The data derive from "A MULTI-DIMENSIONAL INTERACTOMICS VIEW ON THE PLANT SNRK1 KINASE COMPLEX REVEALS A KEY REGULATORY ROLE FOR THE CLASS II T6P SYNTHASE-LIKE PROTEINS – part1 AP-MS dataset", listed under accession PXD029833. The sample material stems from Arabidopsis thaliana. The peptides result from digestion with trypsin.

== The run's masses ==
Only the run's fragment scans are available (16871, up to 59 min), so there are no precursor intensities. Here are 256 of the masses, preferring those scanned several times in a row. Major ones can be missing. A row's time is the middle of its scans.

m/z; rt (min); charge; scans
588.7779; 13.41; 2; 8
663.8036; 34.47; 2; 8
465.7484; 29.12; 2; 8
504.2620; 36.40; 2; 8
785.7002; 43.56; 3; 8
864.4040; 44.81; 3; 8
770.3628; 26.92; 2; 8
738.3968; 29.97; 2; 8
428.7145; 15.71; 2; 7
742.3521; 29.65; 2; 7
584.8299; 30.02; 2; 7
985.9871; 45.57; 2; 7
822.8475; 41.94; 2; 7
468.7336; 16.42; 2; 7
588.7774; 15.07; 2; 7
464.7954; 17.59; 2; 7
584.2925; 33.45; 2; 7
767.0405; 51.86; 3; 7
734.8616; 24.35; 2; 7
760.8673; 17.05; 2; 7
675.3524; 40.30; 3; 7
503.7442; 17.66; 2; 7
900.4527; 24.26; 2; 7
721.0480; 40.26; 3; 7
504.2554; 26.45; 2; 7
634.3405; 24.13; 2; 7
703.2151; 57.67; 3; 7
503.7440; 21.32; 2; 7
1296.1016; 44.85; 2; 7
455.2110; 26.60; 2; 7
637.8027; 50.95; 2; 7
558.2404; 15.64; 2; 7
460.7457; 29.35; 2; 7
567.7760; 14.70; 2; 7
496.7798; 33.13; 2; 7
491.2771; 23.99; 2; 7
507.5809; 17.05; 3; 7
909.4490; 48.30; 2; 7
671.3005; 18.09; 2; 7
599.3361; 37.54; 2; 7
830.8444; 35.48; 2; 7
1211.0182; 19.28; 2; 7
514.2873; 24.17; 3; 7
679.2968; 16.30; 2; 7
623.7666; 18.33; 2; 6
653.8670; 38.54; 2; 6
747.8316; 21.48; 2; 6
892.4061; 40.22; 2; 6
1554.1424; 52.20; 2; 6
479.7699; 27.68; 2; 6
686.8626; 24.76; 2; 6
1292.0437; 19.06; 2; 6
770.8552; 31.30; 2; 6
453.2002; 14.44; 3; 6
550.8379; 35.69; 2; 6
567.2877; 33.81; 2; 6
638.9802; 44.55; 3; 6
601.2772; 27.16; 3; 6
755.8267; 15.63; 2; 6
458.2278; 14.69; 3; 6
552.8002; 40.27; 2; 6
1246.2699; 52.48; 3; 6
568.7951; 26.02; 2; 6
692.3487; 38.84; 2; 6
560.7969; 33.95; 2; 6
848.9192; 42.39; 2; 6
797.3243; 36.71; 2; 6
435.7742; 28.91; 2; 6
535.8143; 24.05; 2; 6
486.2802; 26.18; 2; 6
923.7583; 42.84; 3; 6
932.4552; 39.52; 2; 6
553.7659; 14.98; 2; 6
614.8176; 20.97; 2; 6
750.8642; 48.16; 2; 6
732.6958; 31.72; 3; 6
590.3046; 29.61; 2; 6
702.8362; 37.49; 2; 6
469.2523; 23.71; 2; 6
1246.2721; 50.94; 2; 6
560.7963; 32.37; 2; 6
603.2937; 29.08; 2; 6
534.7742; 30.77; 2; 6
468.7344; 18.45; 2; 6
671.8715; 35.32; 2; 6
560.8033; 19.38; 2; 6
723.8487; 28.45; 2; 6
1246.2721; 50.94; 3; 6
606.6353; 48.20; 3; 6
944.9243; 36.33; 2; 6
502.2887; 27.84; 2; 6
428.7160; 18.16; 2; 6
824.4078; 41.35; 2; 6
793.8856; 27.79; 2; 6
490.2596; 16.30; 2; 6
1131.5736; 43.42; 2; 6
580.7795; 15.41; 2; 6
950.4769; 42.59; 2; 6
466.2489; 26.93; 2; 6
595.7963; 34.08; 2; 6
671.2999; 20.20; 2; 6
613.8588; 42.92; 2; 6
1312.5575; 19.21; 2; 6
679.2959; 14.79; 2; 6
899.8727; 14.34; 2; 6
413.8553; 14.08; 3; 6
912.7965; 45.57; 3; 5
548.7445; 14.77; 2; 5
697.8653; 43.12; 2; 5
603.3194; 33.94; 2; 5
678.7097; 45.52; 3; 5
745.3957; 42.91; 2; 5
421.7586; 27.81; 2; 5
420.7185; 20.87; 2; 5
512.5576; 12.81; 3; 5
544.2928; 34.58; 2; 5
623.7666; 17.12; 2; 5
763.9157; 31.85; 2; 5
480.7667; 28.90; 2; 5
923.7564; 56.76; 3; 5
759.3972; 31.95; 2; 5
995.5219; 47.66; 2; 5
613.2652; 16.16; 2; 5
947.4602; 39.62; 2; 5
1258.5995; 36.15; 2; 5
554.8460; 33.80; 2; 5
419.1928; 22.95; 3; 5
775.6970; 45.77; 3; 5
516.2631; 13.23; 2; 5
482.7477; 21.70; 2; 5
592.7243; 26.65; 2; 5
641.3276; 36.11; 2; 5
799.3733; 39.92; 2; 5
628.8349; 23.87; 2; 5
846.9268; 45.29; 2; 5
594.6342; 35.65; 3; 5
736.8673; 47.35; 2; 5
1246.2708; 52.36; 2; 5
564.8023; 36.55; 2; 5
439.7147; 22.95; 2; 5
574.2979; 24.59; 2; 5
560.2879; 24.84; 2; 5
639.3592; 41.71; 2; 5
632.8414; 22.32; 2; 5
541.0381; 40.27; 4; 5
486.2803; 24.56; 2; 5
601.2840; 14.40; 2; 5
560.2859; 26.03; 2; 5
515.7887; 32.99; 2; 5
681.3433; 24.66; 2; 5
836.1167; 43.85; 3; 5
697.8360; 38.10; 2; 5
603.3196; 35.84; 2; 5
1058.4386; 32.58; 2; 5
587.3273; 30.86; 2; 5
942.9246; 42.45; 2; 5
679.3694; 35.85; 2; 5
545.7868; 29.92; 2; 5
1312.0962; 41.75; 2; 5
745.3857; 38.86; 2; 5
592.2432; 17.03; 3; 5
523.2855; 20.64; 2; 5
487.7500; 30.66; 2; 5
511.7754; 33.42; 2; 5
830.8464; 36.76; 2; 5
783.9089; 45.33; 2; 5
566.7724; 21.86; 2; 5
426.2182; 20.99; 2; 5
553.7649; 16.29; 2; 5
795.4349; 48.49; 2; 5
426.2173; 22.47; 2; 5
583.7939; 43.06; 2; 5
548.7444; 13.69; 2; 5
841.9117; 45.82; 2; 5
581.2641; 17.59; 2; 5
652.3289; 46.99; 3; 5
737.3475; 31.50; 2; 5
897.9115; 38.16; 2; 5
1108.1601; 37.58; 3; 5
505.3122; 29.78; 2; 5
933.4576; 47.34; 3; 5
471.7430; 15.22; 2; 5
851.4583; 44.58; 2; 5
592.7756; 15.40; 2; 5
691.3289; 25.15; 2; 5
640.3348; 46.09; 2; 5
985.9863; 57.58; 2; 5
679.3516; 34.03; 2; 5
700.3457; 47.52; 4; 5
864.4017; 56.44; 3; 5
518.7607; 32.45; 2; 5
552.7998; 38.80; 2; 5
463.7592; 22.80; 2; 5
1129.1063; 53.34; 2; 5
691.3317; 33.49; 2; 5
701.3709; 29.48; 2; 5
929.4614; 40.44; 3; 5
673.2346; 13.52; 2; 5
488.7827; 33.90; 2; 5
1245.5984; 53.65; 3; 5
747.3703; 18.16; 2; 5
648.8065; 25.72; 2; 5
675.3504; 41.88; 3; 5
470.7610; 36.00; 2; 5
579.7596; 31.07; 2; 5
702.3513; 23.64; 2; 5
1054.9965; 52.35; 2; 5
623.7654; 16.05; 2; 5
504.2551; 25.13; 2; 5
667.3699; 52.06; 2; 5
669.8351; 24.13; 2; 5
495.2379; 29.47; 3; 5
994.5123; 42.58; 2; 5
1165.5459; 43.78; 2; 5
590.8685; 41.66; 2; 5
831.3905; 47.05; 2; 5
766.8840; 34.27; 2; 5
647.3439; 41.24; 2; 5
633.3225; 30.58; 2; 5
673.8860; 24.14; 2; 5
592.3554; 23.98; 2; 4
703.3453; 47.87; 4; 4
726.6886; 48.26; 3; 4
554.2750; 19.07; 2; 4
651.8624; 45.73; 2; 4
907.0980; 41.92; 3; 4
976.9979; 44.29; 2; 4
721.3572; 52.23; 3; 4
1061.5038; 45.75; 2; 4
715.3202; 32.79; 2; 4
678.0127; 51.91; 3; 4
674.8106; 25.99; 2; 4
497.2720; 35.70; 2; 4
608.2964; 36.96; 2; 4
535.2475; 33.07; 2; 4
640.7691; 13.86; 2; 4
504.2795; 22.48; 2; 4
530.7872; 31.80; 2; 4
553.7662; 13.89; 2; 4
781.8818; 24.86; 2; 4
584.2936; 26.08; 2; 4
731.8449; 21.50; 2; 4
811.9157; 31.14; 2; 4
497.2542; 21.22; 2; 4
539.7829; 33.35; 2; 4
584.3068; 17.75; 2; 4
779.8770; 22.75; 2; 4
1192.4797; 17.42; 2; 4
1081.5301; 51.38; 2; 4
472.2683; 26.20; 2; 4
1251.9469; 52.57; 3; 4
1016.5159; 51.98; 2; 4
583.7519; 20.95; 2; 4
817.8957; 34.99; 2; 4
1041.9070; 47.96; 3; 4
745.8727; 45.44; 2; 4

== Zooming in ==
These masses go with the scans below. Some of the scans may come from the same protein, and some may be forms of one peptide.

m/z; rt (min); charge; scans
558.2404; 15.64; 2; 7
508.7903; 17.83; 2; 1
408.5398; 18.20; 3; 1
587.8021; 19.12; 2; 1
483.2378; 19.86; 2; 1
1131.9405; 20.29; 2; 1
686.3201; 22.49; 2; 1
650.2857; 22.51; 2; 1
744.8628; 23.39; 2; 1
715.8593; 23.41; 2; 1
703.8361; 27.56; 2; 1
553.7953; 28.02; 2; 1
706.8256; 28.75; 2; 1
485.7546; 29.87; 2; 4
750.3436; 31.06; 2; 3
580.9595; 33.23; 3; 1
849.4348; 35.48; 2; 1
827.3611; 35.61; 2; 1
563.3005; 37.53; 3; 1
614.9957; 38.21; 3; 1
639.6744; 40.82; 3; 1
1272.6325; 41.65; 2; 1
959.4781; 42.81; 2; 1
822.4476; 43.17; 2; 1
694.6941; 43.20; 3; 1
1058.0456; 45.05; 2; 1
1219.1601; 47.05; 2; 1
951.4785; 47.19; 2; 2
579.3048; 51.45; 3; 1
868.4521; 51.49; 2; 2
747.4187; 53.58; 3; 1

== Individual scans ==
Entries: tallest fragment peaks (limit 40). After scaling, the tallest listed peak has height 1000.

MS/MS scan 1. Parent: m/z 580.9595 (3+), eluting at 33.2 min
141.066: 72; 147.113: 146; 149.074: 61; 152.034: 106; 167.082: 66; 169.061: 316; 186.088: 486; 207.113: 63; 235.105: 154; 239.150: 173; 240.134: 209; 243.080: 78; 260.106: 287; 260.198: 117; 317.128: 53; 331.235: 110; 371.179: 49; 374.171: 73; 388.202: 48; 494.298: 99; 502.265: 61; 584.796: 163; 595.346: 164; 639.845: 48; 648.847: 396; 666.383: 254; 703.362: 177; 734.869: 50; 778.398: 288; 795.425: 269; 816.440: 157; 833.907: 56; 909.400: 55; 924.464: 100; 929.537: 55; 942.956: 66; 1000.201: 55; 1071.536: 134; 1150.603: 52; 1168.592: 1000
Best hit: GQMQKPFEEATYALK (confidence 99%)
Ion assignments: y1+ = 147.113; b2-NH3+ = 169.061; b2+ = 186.088; int QM = 260.106; y2+ = 260.198; b3+ = 317.128; y3+ = 331.235; int PFE = 374.171; int MQK = 388.202; y4+ = 494.298; int KPFE = 502.265; y10++ = 584.796; y5+ = 595.346; y11-H2O++ = 639.845; y11++ = 648.847; y6+ = 666.383; y13++ = 778.398; y7+ = 795.425; y14-NH3++ = 833.907; y8+ = 924.464; y9+ = 1071.536; y10+ = 1168.592

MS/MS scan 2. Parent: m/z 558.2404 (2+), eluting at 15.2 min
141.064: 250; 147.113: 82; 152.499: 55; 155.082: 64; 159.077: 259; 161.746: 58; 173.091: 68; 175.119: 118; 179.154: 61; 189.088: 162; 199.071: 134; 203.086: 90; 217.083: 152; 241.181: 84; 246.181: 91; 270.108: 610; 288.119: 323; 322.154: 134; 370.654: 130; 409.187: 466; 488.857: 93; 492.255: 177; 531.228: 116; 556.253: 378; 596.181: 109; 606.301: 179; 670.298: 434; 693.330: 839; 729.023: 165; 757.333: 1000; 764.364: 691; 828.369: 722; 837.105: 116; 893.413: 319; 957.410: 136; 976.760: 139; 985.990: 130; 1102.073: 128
Best hit: ASEASNFSM(ox)R (confidence 99%)
Ion assignments: b2-H2O+ = 141.064; b2+ = 159.077; y1+ = 175.119; int SE-CO = 189.088; int SE-H2O = 199.071; int SE = 217.083; b3-H2O+ = 270.108; b3+ = 288.119; y2+ = 322.154; y6-NH3++ = 370.654; y3+ = 409.187; y4-CH4SO+ = 492.255; y4+ = 556.253; y5-CH4SO+ = 606.301; y5+ = 670.298; y6-CH4SO+ = 693.330; y6+ = 757.333; y7-CH4SO+ = 764.364; y7+ = 828.369; y8-CH4SO+ = 893.413; y8+ = 957.410

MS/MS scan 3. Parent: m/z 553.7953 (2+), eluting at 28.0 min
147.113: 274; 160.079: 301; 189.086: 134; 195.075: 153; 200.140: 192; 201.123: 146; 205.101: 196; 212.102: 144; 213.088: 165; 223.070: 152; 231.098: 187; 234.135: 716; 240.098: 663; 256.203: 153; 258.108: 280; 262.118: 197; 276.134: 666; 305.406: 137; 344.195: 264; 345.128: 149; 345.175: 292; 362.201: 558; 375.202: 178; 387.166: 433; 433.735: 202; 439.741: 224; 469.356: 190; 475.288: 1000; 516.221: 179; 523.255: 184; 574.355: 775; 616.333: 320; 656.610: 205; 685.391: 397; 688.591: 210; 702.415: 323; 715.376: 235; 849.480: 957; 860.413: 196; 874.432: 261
Best hit: EQFQVLQSK (confidence 99%)
Ion assignments: y1+ = 147.113; b2-H2O+ = 240.098; b2+ = 258.108; int QF = 276.134; y3-H2O+ = 344.195; y3-NH3+ = 345.175; y3+ = 362.201; int FQV = 375.202; b3-H2O+ = 387.166; y4+ = 475.288; y5+ = 574.355; y6-NH3+ = 685.391; y6+ = 702.415; y7+ = 849.480

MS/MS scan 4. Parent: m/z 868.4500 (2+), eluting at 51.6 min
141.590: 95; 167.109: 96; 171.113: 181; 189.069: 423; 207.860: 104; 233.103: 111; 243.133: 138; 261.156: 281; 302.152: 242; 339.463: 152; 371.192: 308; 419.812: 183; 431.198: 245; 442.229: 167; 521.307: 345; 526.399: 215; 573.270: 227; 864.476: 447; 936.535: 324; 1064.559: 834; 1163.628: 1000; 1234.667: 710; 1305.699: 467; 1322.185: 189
Best hit: MGLEAAVEATLEFLNK (confidence 99%)
Ion assignments: int GL = 171.113; b2+ = 189.069; int LE = 243.133; y2+ = 261.156; b3+ = 302.152; int GLEA = 371.192; b4+ = 431.198; y4+ = 521.307; b6+ = 573.270; y7+ = 864.476; y9+ = 1064.559; y10+ = 1163.628; y11+ = 1234.667; y12+ = 1305.699

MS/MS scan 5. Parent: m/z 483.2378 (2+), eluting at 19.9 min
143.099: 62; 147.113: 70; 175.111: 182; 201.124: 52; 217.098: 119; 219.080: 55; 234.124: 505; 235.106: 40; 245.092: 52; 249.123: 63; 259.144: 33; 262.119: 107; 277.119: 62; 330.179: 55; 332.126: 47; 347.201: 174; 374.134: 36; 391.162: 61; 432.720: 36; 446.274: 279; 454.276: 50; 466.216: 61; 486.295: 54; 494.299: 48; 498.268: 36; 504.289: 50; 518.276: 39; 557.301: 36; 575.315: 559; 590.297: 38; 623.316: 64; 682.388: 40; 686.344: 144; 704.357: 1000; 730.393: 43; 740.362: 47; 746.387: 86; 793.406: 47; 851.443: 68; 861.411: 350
Best hit: NFEEVATR (confidence 99%)
Ion assignments: a2+ = 234.124; b2-NH3+ = 245.092; int FE-CO = 249.123; y2-NH3+ = 259.144; b2+ = 262.119; int FE = 277.119; y3-NH3+ = 330.179; y3+ = 347.201; b3-NH3+ = 374.134; b3+ = 391.162; y4+ = 446.274; y5-H2O+ = 557.301; y5+ = 575.315; y6-H2O+ = 686.344; y6+ = 704.357

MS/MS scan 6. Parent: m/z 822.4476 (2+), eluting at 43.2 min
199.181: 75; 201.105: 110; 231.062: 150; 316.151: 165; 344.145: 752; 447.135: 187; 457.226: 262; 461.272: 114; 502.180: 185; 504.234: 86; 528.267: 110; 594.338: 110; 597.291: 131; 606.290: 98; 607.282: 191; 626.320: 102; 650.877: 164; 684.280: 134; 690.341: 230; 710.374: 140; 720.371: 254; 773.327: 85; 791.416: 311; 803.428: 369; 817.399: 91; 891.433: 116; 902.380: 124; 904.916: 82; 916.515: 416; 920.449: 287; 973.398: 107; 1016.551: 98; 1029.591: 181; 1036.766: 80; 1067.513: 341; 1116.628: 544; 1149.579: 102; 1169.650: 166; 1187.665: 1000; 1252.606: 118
Best hit: DDLIASLILNDKGEK (confidence 99%)
Ion assignments: b2+ = 231.062; a3+ = 316.151; b3+ = 344.145; b4+ = 457.226; y4+ = 461.272; b5+ = 528.267; y11++ = 594.338; b6-H2O+ = 597.291; y12++ = 650.877; y6+ = 690.341; b7-H2O+ = 710.374; y7+ = 803.428; y8+ = 916.515; y9+ = 1029.591; y10+ = 1116.628; y11-H2O+ = 1169.650; y11+ = 1187.665
Apparently also in the isolation window: SDEDMFEAIGNAMSK/2 at m/z 822.85, with b4+ = 447.135; y7+ = 720.371; y9+ = 920.449; y10+ = 1067.513

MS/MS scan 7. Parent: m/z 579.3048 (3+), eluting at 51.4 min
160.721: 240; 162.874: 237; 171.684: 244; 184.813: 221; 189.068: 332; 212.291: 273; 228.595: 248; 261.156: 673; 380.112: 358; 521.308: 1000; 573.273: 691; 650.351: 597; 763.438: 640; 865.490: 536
The same neutral mass as scan 4, in a different charge state and at about the same time. Shared peaks include that scan's b2+, b6+, y2+ and y4+.
Best hit: MGLEAAVEATLEFLNK (confidence 90%)
Ion assignments: b2+ = 189.068; y2+ = 261.156; y4+ = 521.308; b6+ = 573.273; y5+ = 650.351; y6+ = 763.438

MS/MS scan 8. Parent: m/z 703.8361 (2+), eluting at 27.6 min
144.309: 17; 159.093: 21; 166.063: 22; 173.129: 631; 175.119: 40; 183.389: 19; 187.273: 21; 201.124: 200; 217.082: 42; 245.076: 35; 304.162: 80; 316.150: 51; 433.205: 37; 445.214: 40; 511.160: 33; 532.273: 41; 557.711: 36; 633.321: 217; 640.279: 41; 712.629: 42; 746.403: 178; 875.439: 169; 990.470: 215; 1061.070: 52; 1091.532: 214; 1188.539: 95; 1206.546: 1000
Best hit: TVDTDELTVEER (confidence 99%)
Ion assignments: a2+ = 173.129; y1+ = 175.119; b2+ = 201.124; int DT = 217.082; int DE = 245.076; y2+ = 304.162; b3+ = 316.150; y3+ = 433.205; y4+ = 532.273; y5+ = 633.321; y6+ = 746.403; y7+ = 875.439; y8+ = 990.470; y9+ = 1091.532; y10-H2O+ = 1188.539; y10+ = 1206.546

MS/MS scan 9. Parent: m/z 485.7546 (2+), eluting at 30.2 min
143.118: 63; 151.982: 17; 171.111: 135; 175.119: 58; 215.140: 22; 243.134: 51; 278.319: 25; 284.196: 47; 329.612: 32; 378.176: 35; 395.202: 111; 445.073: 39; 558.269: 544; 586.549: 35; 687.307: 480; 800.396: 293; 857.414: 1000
Best hit: IGLSLEAHM (confidence 75%); else other (confidence 25%)
Ion assignments: a2+ = 143.118; b2+ = 171.111; int LE-CO = 215.140; int LE = 243.134; b3+ = 284.196; y6+ = 687.307; y7+ = 800.396; y8+ = 857.414

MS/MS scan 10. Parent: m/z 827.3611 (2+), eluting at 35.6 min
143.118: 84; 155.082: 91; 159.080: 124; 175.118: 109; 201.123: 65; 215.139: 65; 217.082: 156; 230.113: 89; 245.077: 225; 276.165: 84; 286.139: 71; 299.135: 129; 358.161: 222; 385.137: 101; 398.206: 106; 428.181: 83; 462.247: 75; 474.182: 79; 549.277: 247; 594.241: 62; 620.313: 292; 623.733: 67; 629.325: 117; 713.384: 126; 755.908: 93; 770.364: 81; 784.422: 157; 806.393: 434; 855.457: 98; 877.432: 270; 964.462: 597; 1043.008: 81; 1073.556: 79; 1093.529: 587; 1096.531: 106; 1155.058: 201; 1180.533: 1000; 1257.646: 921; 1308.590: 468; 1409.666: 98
Best hit: DETGASESAWASWTR (confidence 99%)
Ion assignments: y1+ = 175.118; a2+ = 217.082; int TGA = 230.113; b2+ = 245.077; y2+ = 276.165; b4-H2O+ = 385.137; y3+ = 462.247; b5+ = 474.182; y4+ = 549.277; y5+ = 620.313; y6+ = 806.393; y7+ = 877.432; y8+ = 964.462; y10+ = 1180.533; y12+ = 1308.590; y13+ = 1409.666

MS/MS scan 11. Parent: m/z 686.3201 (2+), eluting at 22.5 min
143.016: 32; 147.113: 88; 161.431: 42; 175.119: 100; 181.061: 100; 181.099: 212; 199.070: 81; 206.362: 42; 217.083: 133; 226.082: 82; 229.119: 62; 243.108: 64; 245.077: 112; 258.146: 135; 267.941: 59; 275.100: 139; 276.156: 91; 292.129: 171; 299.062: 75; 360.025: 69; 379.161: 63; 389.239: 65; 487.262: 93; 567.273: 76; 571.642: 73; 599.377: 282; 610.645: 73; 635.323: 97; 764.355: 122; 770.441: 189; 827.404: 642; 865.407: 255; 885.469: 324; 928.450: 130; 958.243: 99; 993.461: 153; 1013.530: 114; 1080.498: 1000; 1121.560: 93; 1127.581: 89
Best hit: DENQDGNPLIEK (confidence 99%)
Ion assignments: y1+ = 147.113; a2+ = 217.083; b2+ = 245.077; y2-H2O+ = 258.146; y2+ = 276.156; y3+ = 389.239; y5+ = 599.377; y7+ = 770.441; y8+ = 885.469; y9+ = 1013.530; y10+ = 1127.581

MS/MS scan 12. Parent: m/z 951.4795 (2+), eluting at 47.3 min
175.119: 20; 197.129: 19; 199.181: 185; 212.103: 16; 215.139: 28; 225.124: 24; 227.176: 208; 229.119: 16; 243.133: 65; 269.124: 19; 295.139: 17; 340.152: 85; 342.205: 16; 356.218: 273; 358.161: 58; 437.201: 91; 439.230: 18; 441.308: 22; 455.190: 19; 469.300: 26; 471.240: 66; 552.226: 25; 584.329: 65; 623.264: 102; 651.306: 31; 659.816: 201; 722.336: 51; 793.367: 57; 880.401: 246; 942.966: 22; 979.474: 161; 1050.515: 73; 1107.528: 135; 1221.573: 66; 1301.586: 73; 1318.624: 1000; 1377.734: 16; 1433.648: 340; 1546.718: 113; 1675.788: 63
Best hit: LLEIDPNGAVSAVADMMR (confidence 99%)
Ion assignments: y1+ = 175.119; a2+ = 199.181; int PN = 212.103; int LE-CO = 215.139; int LE-H2O = 225.124; b2+ = 227.176; int ID = 229.119; int LE = 243.133; int PNG = 269.124; int EID-H2O = 340.152; b3+ = 356.218; int EID = 358.161; y3+ = 437.201; int PNGAV = 439.230; a4+ = 441.308; b4+ = 469.300; y4+ = 552.226; b5+ = 584.329; y5+ = 623.264; y13-NH3++ = 651.306; y13++ = 659.816; y6+ = 722.336; y7+ = 793.367; y8+ = 880.401; precursor-NH3++ = 942.966; y9+ = 979.474; y10+ = 1050.515; y11+ = 1107.528; y12+ = 1221.573; y13-NH3+ = 1301.586; y13+ = 1318.624; y14+ = 1433.648; y15+ = 1546.718; y16+ = 1675.788

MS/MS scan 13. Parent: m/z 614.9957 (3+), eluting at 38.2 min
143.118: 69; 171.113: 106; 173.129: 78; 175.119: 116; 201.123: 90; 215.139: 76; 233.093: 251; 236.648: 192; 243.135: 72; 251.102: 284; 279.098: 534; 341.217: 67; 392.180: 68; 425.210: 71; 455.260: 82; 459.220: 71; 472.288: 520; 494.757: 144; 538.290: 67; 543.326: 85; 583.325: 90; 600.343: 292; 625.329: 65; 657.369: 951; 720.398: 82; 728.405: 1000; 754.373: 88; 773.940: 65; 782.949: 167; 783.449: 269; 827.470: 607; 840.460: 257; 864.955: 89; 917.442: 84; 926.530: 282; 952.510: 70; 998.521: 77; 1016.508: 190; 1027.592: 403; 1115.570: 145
Best hit: YDLSSLHTVVAGGAPLSR (confidence 99%)
Ion assignments: int VA-CO = 143.118; int VA = 171.113; int LS-CO = 173.129; y1+ = 175.119; int LS = 201.123; y4++ = 236.648; a2+ = 251.102; b2+ = 279.098; b3+ = 392.180; y4-NH3+ = 455.260; b8++ = 459.220; y4+ = 472.288; y5+ = 543.326; y6-NH3+ = 583.325; y6+ = 600.343; y7+ = 657.369; y8+ = 728.405; y16-H2O++ = 773.940; y16++ = 782.949; y16++ isotope = 783.449; y9+ = 827.470; y17++ = 840.460; b8+ = 917.442; y10+ = 926.530; b9+ = 1016.508; y11+ = 1027.592; b10+ = 1115.570

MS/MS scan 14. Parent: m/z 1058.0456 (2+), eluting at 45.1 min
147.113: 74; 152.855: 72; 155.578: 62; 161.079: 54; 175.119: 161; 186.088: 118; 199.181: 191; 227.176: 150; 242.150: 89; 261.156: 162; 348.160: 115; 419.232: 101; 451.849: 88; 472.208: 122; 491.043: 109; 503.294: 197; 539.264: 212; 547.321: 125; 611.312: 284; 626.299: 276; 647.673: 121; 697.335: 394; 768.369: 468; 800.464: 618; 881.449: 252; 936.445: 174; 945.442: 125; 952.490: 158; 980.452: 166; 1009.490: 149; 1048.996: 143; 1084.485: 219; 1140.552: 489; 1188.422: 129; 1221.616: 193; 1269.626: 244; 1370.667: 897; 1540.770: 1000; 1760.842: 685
Best hit: ILQGYGLTESTAIAASMFNK (confidence 99%)
Ion assignments: y1+ = 147.113; int QG = 186.088; a2+ = 199.181; b2+ = 227.176; int LQ = 242.150; y2+ = 261.156; y4+ = 539.264; y5+ = 626.299; y6+ = 697.335; y7+ = 768.369; y8+ = 881.449; y18-NH3++ = 936.445; y9+ = 952.490; y12+ = 1269.626; y13+ = 1370.667; y15+ = 1540.770; y17+ = 1760.842

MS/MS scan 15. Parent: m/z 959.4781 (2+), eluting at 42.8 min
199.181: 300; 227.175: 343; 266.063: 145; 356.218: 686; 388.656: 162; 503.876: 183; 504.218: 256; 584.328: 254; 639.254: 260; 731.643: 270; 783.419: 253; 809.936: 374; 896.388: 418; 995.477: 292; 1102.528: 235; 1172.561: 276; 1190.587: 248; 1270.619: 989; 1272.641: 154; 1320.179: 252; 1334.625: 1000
Best hit: LLEIDPNGAVSAVADM(ox)MR (confidence 45%); else LLEIDPNGAVSAVADMM(ox)R (confidence 45%)
These differ only in where the modification sits.
Ion assignments under the best match: a2+ = 199.181; b2+ = 227.175; b3+ = 356.218; b5+ = 584.328; y5+ = 639.254; y8+ = 896.388; y9+ = 995.477; y13-CH4SO+ = 1270.619; y13+ = 1334.625

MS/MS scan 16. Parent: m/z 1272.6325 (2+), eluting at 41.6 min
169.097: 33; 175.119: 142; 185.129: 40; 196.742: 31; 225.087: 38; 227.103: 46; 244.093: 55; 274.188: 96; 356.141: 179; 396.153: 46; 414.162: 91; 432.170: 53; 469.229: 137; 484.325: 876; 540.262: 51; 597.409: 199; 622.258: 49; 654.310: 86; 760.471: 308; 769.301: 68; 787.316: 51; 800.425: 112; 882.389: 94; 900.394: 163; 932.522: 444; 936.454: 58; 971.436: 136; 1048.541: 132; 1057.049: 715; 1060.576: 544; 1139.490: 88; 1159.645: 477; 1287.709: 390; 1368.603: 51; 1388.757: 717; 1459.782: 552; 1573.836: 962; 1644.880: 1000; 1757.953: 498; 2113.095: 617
Best hit: AGDSTPEELANATQVQGDYLPIVR (confidence 99%)
Ion assignments: y1+ = 175.119; int LA = 185.129; int PE = 227.103; b3+ = 244.093; y2+ = 274.188; b5-H2O+ = 414.162; b5+ = 432.170; int PEEL = 469.229; y4+ = 484.325; y5+ = 597.409; int PEELAN = 654.310; y6+ = 760.471; b8-H2O+ = 769.301; b8+ = 787.316; b9-H2O+ = 882.389; b9+ = 900.394; y8+ = 932.522; b10+ = 971.436; y19-NH3++ = 1048.541; y19++ = 1057.049; y9+ = 1060.576; b12-NH3+ = 1139.490; y10+ = 1159.645; y11+ = 1287.709; b14-NH3+ = 1368.603; y12+ = 1388.757; y13+ = 1459.782; y14+ = 1573.836; y15+ = 1644.880; y16+ = 1757.953; y19+ = 2113.095

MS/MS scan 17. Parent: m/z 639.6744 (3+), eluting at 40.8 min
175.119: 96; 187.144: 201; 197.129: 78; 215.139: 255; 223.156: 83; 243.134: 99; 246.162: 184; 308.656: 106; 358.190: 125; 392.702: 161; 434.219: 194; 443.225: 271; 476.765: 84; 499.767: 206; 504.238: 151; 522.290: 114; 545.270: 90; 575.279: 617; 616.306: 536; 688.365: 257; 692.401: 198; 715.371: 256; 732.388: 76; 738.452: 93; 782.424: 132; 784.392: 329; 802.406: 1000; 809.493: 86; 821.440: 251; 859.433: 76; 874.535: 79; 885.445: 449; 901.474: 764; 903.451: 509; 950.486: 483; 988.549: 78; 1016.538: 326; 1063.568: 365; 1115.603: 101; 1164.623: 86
Best hit: RTESAAVSTIVNLAEEAR (confidence 99%)
Ion assignments: y1+ = 175.119; int TI-CO = 187.144; int TI-H2O = 197.129; int TI = 215.139; b6++ = 308.656; b7++ = 358.190; b8-H2O++ = 392.702; b9-H2O++ = 443.225; b10-H2O++ = 499.767; y4+ = 504.238; b5+ = 545.270; y5+ = 575.279; b6+ = 616.306; y6+ = 688.365; b7+ = 715.371; b8-H2O+ = 784.392; b8+ = 802.406; b9-H2O+ = 885.445; y8+ = 901.474; b9+ = 903.451; a10+ = 988.549; b10+ = 1016.538; b11+ = 1115.603

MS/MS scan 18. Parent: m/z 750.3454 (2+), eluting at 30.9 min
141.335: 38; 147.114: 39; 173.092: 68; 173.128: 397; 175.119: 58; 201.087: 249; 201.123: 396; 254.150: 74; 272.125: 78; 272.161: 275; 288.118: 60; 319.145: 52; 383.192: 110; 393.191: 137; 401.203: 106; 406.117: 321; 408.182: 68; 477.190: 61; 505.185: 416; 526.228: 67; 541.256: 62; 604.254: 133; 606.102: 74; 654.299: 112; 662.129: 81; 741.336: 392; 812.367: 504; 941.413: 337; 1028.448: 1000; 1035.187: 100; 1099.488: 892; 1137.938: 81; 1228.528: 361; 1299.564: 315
Best hit: SLAEASEASNFSMR (confidence 99%)
Ion assignments: int AE-CO = 173.092; a2+ = 173.128; y1+ = 175.119; int AE = 201.087; b2+ = 201.123; b3-H2O+ = 254.150; int AEA = 272.125; b3+ = 272.161; int EAS = 288.118; b4-H2O+ = 383.192; y3+ = 393.191; b4+ = 401.203; b6-H2O+ = 541.256; y5+ = 654.299; y6+ = 741.336; y7+ = 812.367; y8+ = 941.413; y9+ = 1028.448; y10+ = 1099.488; y11+ = 1228.528; y12+ = 1299.564

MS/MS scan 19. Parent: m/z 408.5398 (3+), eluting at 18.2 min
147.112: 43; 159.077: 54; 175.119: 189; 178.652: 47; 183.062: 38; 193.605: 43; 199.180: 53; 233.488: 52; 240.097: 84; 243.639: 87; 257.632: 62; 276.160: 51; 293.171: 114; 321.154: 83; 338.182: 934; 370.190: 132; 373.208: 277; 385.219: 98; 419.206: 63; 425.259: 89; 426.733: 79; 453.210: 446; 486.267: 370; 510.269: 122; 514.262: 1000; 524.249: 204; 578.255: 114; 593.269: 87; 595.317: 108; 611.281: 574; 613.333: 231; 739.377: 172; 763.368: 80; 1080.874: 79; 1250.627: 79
Best hit: IRDEVSADYR (confidence 99%)
Ion assignments: int SA = 159.077; y1+ = 175.119; b4++ = 257.632; y2-NH3+ = 321.154; y2+ = 338.182; b3+ = 385.219; y3+ = 453.210; a4+ = 486.267; b4+ = 514.262; y4+ = 524.249; y5-H2O+ = 593.269; b5-H2O+ = 595.317; y5+ = 611.281; b5+ = 613.333

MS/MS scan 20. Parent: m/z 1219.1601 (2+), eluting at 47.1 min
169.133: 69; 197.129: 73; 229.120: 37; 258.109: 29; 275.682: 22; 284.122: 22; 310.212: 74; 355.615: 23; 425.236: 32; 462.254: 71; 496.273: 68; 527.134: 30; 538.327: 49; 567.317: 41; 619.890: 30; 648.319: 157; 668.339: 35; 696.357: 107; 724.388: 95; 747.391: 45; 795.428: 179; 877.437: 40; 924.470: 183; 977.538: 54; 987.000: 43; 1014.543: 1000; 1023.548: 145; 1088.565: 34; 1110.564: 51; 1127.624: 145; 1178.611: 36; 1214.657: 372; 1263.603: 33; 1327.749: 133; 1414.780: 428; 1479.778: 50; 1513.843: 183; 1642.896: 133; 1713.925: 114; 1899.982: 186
Best hit: VEPVLGEAEVSISIPGLVGESVEK (confidence 99%)
Ion assignments: int PV-CO = 169.133; int PV = 197.129; b2+ = 229.120; int GEA = 258.109; int PVL = 310.212; b4+ = 425.236; y4+ = 462.254; int PVLGE = 496.273; b5+ = 538.327; int PVLGEA = 567.317; y6+ = 648.319; b7+ = 724.388; y7+ = 747.391; b8+ = 795.428; b9+ = 924.470; y10+ = 1014.543; b10+ = 1023.548; b11+ = 1110.564; y11+ = 1127.624; y12+ = 1214.657; y13+ = 1327.749; y14+ = 1414.780; y15+ = 1513.843; y16+ = 1642.896; y17+ = 1713.925; y19+ = 1899.982

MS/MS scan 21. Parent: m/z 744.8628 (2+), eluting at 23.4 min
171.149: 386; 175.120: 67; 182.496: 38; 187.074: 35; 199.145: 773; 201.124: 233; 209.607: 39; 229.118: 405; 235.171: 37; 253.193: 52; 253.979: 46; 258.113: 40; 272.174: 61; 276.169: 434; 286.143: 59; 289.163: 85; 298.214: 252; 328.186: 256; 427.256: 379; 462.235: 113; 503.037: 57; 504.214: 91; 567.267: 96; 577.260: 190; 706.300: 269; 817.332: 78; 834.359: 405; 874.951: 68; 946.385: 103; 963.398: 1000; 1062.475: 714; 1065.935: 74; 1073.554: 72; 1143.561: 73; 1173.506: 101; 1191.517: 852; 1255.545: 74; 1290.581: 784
Best hit: VVVEVEQEDADTR (confidence 99%)
Ion assignments: a2+ = 171.149; y1+ = 175.120; int DA = 187.074; b2+ = 199.145; int VE-CO = 201.124; int VE = 229.118; y2+ = 276.169; b3+ = 298.214; int VVE = 328.186; b4+ = 427.256; y4+ = 462.235; y5+ = 577.260; y6+ = 706.300; y7-NH3+ = 817.332; y7+ = 834.359; y8-NH3+ = 946.385; y8+ = 963.398; y9+ = 1062.475; y10-H2O+ = 1173.506; y10+ = 1191.517; y11+ = 1290.581

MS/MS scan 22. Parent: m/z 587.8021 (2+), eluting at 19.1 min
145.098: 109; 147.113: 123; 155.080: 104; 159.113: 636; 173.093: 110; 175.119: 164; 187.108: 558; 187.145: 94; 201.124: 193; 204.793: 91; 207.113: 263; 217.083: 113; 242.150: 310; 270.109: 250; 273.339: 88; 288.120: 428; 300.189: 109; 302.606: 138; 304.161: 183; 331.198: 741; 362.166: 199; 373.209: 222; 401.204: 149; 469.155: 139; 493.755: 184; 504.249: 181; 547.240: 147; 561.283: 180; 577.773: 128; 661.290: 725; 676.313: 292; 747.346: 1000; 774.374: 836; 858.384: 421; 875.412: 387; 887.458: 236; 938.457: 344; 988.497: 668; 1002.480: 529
Best hit: SVLQADTEPSK (confidence 99%)
Ion assignments: y1+ = 147.113; a2+ = 159.113; b2+ = 187.108; int DT = 217.083; int LQ = 242.150; int ADT-H2O = 270.109; int ADT = 288.120; b3+ = 300.189; y3+ = 331.198; y5+ = 561.283; y6+ = 676.313; y7+ = 747.346; y8-NH3+ = 858.384; y8+ = 875.412; y9+ = 988.497

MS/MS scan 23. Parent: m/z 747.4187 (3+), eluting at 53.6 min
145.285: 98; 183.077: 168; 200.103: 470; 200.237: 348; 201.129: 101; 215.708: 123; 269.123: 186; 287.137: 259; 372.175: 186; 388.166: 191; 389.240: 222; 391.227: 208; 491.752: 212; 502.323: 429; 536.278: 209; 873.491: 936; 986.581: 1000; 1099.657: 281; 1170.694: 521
Best hit: AQSIATVEQAAALIEELLLEK (confidence 90%)
Ion assignments: b2-NH3+ = 183.077; b2+ = 200.103; b3-H2O+ = 269.123; b3+ = 287.137; int IEE = 372.175; y3+ = 389.240; y4+ = 502.323; y7+ = 873.491; y8+ = 986.581; y9+ = 1099.657; y10+ = 1170.694

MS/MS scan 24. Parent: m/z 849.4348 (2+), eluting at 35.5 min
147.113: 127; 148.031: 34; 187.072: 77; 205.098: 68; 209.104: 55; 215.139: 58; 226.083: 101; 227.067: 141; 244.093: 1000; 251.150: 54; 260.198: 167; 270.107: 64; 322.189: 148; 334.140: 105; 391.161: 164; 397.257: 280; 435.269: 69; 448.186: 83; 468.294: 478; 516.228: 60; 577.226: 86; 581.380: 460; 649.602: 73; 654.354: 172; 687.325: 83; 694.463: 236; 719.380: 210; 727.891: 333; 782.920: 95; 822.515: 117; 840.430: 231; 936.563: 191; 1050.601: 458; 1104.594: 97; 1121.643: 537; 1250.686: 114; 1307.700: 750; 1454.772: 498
Best hit: DQFGEANNQIIAHLK (confidence 99%)
Ion assignments: y1+ = 147.113; int GE = 187.072; int FG = 205.098; int AH = 209.104; b2-H2O+ = 226.083; b2-NH3+ = 227.067; b2+ = 244.093; int HL = 251.150; y2+ = 260.198; int IAH = 322.189; int FGE = 334.140; b3+ = 391.161; y3+ = 397.257; int IIAH = 435.269; b4+ = 448.186; y4+ = 468.294; b5+ = 577.226; y5+ = 581.380; y12++ = 654.354; y6+ = 694.463; y13-NH3++ = 719.380; y13++ = 727.891; y14-H2O++ = 782.920; y7+ = 822.515; precursor-H2O++ = 840.430; y8+ = 936.563; y9+ = 1050.601; y10+ = 1121.643; y11+ = 1250.686; y12+ = 1307.700; y13+ = 1454.772

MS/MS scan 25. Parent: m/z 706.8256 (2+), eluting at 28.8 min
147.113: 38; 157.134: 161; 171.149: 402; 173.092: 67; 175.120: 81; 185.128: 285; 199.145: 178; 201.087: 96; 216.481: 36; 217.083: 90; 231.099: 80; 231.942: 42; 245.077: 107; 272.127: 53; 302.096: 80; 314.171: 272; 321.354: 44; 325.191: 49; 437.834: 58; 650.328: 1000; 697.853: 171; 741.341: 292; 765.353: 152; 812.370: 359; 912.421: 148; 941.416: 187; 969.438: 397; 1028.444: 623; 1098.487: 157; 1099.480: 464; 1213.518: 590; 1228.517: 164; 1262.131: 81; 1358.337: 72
Against scan 18, the neutral mass is about 87.04 Da lighter. The peaks in common include that scan's y1+, y6+, y7+, y8+, y9+, y10+ and y11+. Moved by the same mass: that scan's b4+ to 314.171 (b3+ here).
Best hit: LAEASEASNFSMR (confidence 99%)
Ion assignments: a2+ = 157.134; int AE-CO = 173.092; y1+ = 175.120; b2+ = 185.128; int AE = 201.087; int SE = 217.083; int AEA = 272.127; b3+ = 314.171; y6+ = 741.341; y7+ = 812.370; y8+ = 941.416; y9+ = 1028.444; y10+ = 1099.480; y11+ = 1228.517

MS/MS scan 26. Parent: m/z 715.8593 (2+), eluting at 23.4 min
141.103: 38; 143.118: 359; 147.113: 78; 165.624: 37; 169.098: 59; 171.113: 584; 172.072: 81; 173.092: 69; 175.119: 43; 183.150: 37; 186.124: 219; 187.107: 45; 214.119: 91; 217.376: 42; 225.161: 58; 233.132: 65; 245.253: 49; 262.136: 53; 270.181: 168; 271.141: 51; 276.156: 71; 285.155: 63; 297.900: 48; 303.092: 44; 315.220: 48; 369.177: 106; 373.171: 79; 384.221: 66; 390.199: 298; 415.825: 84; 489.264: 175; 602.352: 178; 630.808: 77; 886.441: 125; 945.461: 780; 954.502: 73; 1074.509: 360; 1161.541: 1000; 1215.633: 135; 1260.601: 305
Best hit: AVVSEGGNDLVNEK (confidence 99%)
Ion assignments: a2+ = 143.118; y1+ = 147.113; int VS-H2O = 169.098; b2+ = 171.113; int GN = 172.072; int VN-CO = 186.124; int VS = 187.107; int VN = 214.119; b3+ = 270.181; y2+ = 276.156; y3-NH3+ = 373.171; y3+ = 390.199; y4+ = 489.264; y5+ = 602.352; y12++ = 630.808; y9+ = 945.461; y10+ = 1074.509; y11+ = 1161.541; y12+ = 1260.601

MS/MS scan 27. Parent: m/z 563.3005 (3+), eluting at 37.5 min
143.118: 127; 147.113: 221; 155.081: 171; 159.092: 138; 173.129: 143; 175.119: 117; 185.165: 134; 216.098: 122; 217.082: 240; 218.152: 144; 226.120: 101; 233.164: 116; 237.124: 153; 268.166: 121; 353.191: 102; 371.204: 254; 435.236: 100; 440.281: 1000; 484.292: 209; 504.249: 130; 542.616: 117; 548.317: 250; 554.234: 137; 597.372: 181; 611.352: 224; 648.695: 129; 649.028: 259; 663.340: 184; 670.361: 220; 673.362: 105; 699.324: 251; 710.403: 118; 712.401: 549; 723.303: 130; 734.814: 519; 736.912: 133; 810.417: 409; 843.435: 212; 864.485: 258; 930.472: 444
Best hit: TNKPGIFSMDILHSK (confidence 99%)
Ion assignments: y1+ = 147.113; b2+ = 216.098; int PGI = 268.166; y3-H2O+ = 353.191; y3+ = 371.204; y4+ = 484.292; y5+ = 597.372; b6+ = 611.352; y6+ = 712.401; y7+ = 843.435; y8+ = 930.472

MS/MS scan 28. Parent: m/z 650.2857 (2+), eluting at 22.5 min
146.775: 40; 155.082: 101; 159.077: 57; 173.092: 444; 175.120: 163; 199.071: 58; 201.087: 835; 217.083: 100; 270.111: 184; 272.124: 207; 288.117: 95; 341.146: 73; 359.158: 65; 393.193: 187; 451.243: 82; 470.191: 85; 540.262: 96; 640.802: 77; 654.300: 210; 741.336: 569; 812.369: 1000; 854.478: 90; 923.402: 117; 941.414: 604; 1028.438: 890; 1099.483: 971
Against scan 25, this peptide measures about 113.08 Da lighter. The peaks in common include scan 25's y1+, y6+, y7+, y8+, y9+ and y10+. Shifted by that mass: scan 25's b3+ to 201.087 (b2+ here).
Best hit: AEASEASNFSMR (confidence 99%)
Ion assignments: int AS = 159.077; a2+ = 173.092; y1+ = 175.120; int SE-H2O = 199.071; b2+ = 201.087; int SE = 217.083; int EAS-H2O = 270.111; b3+ = 272.124; int EAS = 288.117; b4-H2O+ = 341.146; b4+ = 359.158; y3+ = 393.193; b5-H2O+ = 470.191; y4+ = 540.262; y5+ = 654.300; y6+ = 741.336; y7+ = 812.369; y8-H2O+ = 923.402; y8+ = 941.414; y9+ = 1028.438; y10+ = 1099.483

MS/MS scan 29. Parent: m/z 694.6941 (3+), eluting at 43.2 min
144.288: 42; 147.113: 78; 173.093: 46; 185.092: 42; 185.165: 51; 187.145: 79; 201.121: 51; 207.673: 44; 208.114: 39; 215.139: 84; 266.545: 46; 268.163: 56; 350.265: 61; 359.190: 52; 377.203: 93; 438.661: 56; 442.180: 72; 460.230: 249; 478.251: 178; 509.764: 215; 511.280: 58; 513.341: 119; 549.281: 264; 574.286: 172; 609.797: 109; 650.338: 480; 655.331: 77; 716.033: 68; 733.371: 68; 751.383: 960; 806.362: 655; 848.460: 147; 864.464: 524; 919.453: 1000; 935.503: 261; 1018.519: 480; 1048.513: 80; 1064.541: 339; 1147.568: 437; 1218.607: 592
Best hit: VRYEEELVEAITTATTEK (confidence 99%)
Ion assignments: y1+ = 147.113; int TA = 173.093; int IT-CO = 187.145; b3-H2O++ = 201.121; int IT = 215.139; y3-H2O+ = 359.190; y3+ = 377.203; b7++ = 460.230; y4+ = 478.251; b8++ = 509.764; b9++ = 574.286; b10++ = 609.797; y6+ = 650.338; y7-H2O+ = 733.371; y7+ = 751.383; b6+ = 806.362; y8+ = 864.464; b7+ = 919.453; y9+ = 935.503; b8+ = 1018.519; y10+ = 1064.541; b9+ = 1147.568; b10+ = 1218.607

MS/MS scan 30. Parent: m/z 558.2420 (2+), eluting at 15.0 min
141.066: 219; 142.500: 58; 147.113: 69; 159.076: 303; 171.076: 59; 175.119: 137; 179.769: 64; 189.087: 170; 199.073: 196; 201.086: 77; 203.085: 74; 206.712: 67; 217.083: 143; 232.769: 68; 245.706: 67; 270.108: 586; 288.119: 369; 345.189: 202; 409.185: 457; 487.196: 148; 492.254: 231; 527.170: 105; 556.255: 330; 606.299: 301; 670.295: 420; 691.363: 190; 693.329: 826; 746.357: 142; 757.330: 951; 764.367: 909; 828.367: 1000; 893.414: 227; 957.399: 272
The same precursor as scan 2 and at about the same time. Recurring here: that scan's b2+, b3+, y1+, y3+, y4+, y5+, y6+ and y7+.
Best hit: ASEASNFSM(ox)R (confidence 99%)
Ion assignments: b2-H2O+ = 141.066; b2+ = 159.076; y1+ = 175.119; int SE-CO = 189.087; int SE-H2O = 199.073; int EA = 201.086; int SE = 217.083; b3-H2O+ = 270.108; b3+ = 288.119; y3-CH4SO+ = 345.189; y3+ = 409.185; y4-CH4SO+ = 492.254; y4+ = 556.255; y5-CH4SO+ = 606.299; y5+ = 670.295; y6-CH4SO+ = 693.329; y6+ = 757.330; y7-CH4SO+ = 764.367; y7+ = 828.367; y8-CH4SO+ = 893.414

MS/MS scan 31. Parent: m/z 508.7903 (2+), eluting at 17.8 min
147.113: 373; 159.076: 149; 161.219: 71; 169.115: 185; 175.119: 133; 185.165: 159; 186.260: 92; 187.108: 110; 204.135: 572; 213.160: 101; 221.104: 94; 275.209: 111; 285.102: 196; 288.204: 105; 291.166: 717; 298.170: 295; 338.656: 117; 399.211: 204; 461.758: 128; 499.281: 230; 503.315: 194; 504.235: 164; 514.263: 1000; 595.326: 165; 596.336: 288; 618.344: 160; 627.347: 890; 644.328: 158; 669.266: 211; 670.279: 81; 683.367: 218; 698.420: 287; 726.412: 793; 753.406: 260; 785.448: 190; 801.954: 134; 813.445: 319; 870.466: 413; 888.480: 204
Best hit: IREDIVSGK (confidence 99%)
Ion assignments: y1+ = 147.113; int IV-CO = 185.165; y2-NH3+ = 187.108; y2+ = 204.135; int IV = 213.160; y3+ = 291.166; y5+ = 503.315; b4+ = 514.263; y6+ = 618.344; b5+ = 627.347; a6+ = 698.420; b6+ = 726.412; a7+ = 785.448; b7+ = 813.445; b8+ = 870.466

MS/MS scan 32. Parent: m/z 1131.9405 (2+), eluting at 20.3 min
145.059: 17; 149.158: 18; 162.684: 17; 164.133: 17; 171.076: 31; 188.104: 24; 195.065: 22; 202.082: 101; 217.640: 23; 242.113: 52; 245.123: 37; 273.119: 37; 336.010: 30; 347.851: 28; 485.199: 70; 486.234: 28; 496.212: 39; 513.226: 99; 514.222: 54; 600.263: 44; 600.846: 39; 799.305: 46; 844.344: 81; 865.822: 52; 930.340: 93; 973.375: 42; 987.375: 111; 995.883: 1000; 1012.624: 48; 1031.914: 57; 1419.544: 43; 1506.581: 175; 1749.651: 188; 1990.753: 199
Best hit: SGGAP(ox)GAGGESSTEEEDESHDEL (confidence 40%); else other (confidence 60%)
Ion assignments: b2+ = 145.059; int P(ox)G = 171.076; b3+ = 202.082; int GAP(ox) = 242.113; a4+ = 245.123; b4+ = 273.119; int P(ox)GAGGE = 485.199; b7-H2O+ = 496.212; y4+ = 513.226; b7+ = 514.222; y5+ = 600.263; b11+ = 844.344; y18-H2O++ = 930.340; y8+ = 973.375; y19++ = 995.883; b16+ = 1419.544; y13+ = 1506.581; y16+ = 1749.651; y19+ = 1990.753

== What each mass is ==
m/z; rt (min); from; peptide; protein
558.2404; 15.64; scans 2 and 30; ASEASNFSM(ox)R; TPS7
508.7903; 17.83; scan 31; IREDIVSGK; PIN1
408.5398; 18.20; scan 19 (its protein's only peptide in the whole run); IRDEVSADYR; hypothetical protein (A0A7G2E6Y4) (rests on one peptide)
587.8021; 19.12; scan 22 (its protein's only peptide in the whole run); SVLQADTEPSK; At3g06530 (rests on one peptide)
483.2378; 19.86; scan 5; NFEEVATR; PIN1
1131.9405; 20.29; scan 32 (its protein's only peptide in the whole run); SGGAP(ox)GAGGESSTEEEDESHDEL (only a guess); BIP2, if the peptide is right (rests on one peptide)
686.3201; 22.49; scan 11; DENQDGNPLIEK; K Homology domain-containing protein (A0A654EQR5)
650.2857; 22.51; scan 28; AEASEASNFSMR; TPS7
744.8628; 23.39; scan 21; VVVEVEQEDADTR; Protein MAK16 homolog (F4I4Q1)
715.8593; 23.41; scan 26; AVVSEGGNDLVNEK; At5g12410 (Q94CK1)
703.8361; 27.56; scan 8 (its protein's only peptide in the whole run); TVDTDELTVEER; GRF7 (rests on one peptide)
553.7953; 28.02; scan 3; EQFQVLQSK; At5g13560 (Q8GY46)
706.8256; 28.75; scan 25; LAEASEASNFSMR; TPS7
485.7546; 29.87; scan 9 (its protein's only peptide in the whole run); IGLSLEAHM (uncertain); F-box domain-containing protein (A0A178UE62), if the peptide is right (rests on one peptide)
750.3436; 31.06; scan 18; SLAEASEASNFSMR; TPS7
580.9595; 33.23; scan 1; GQMQKPFEEATYALK; PIN1
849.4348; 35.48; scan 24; DQFGEANNQIIAHLK; At5g13560 (Q8GY46)
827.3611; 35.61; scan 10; DETGASESAWASWTR; S-ACP-DES6
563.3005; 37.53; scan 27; TNKPGIFSMDILHSK; PRP19A
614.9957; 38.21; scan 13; YDLSSLHTVVAGGAPLSR; 4CLL2
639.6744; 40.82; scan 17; RTESAAVSTIVNLAEEAR; ADNT1
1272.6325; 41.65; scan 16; AGDSTPEELANATQVQGDYLPIVR; RPL13B
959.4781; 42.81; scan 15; LLEIDPNGAVSAVADM(ox)MR (site uncertain); S-ACP-DES6
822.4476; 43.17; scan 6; DDLIASLILNDKGEK; a variant or close relative of VDAC3
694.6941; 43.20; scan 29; VRYEEELVEAITTATTEK; PDC1
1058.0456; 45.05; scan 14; ILQGYGLTESTAIAASMFNK; 4CLL2
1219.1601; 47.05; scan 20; VEPVLGEAEVSISIPGLVGESVEK; RRM domain-containing protein (A0A5S9YFG5)
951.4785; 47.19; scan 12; LLEIDPNGAVSAVADMMR; S-ACP-DES6
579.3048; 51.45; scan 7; MGLEAAVEATLEFLNK; PDC1 (or a close relative)
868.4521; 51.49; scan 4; MGLEAAVEATLEFLNK; PDC1 (or a close relative)
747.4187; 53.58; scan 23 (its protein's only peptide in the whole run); AQSIATVEQAAALIEELLLEK; ACP3 (rests on one peptide)

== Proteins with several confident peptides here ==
- Scans 1, 5 and 31: 3 peptides of Peptidyl-prolyl cis-trans isomerase Pin1 (PIN1, Q9SL42). These scans cover residues 48-56, 58-65 and 84-98 of its 119 residues.
- Scans 2, 18, 25, 28 and 30: 4 peptides of Probable alpha,alpha-trehalose-phosphate synthase [UDP-forming] 7 (TPS7, Q9LMI0). These scans cover residues 832-845 of its 851 residues.
- Scans 3 and 24: 2 peptides of At5g13560 (At5g13560, Q8GY46). These scans cover residues 391-405 and 540-548 of its 679 residues.
- Scans 4, 7 and 29: 2 peptides of Pyruvate decarboxylase 1 (PDC1, O82647). These scans cover residues 237-252 and 552-569 of its 607 residues. 1 of the peptides could also come from a close relative.
- Scans 10, 12 and 15: 2 peptides of Stearoyl-[acyl-carrier-protein] 9-desaturase 6, chloroplastic (S-ACP-DES6, Q84VY3). These scans cover residues 148-162 and 268-285 of its 391 residues.
- Scans 13 and 14: 2 peptides of 4-coumarate--CoA ligase-like 2 (4CLL2, Q84P25). These scans cover residues 325-342 and 357-376 of its 565 residues.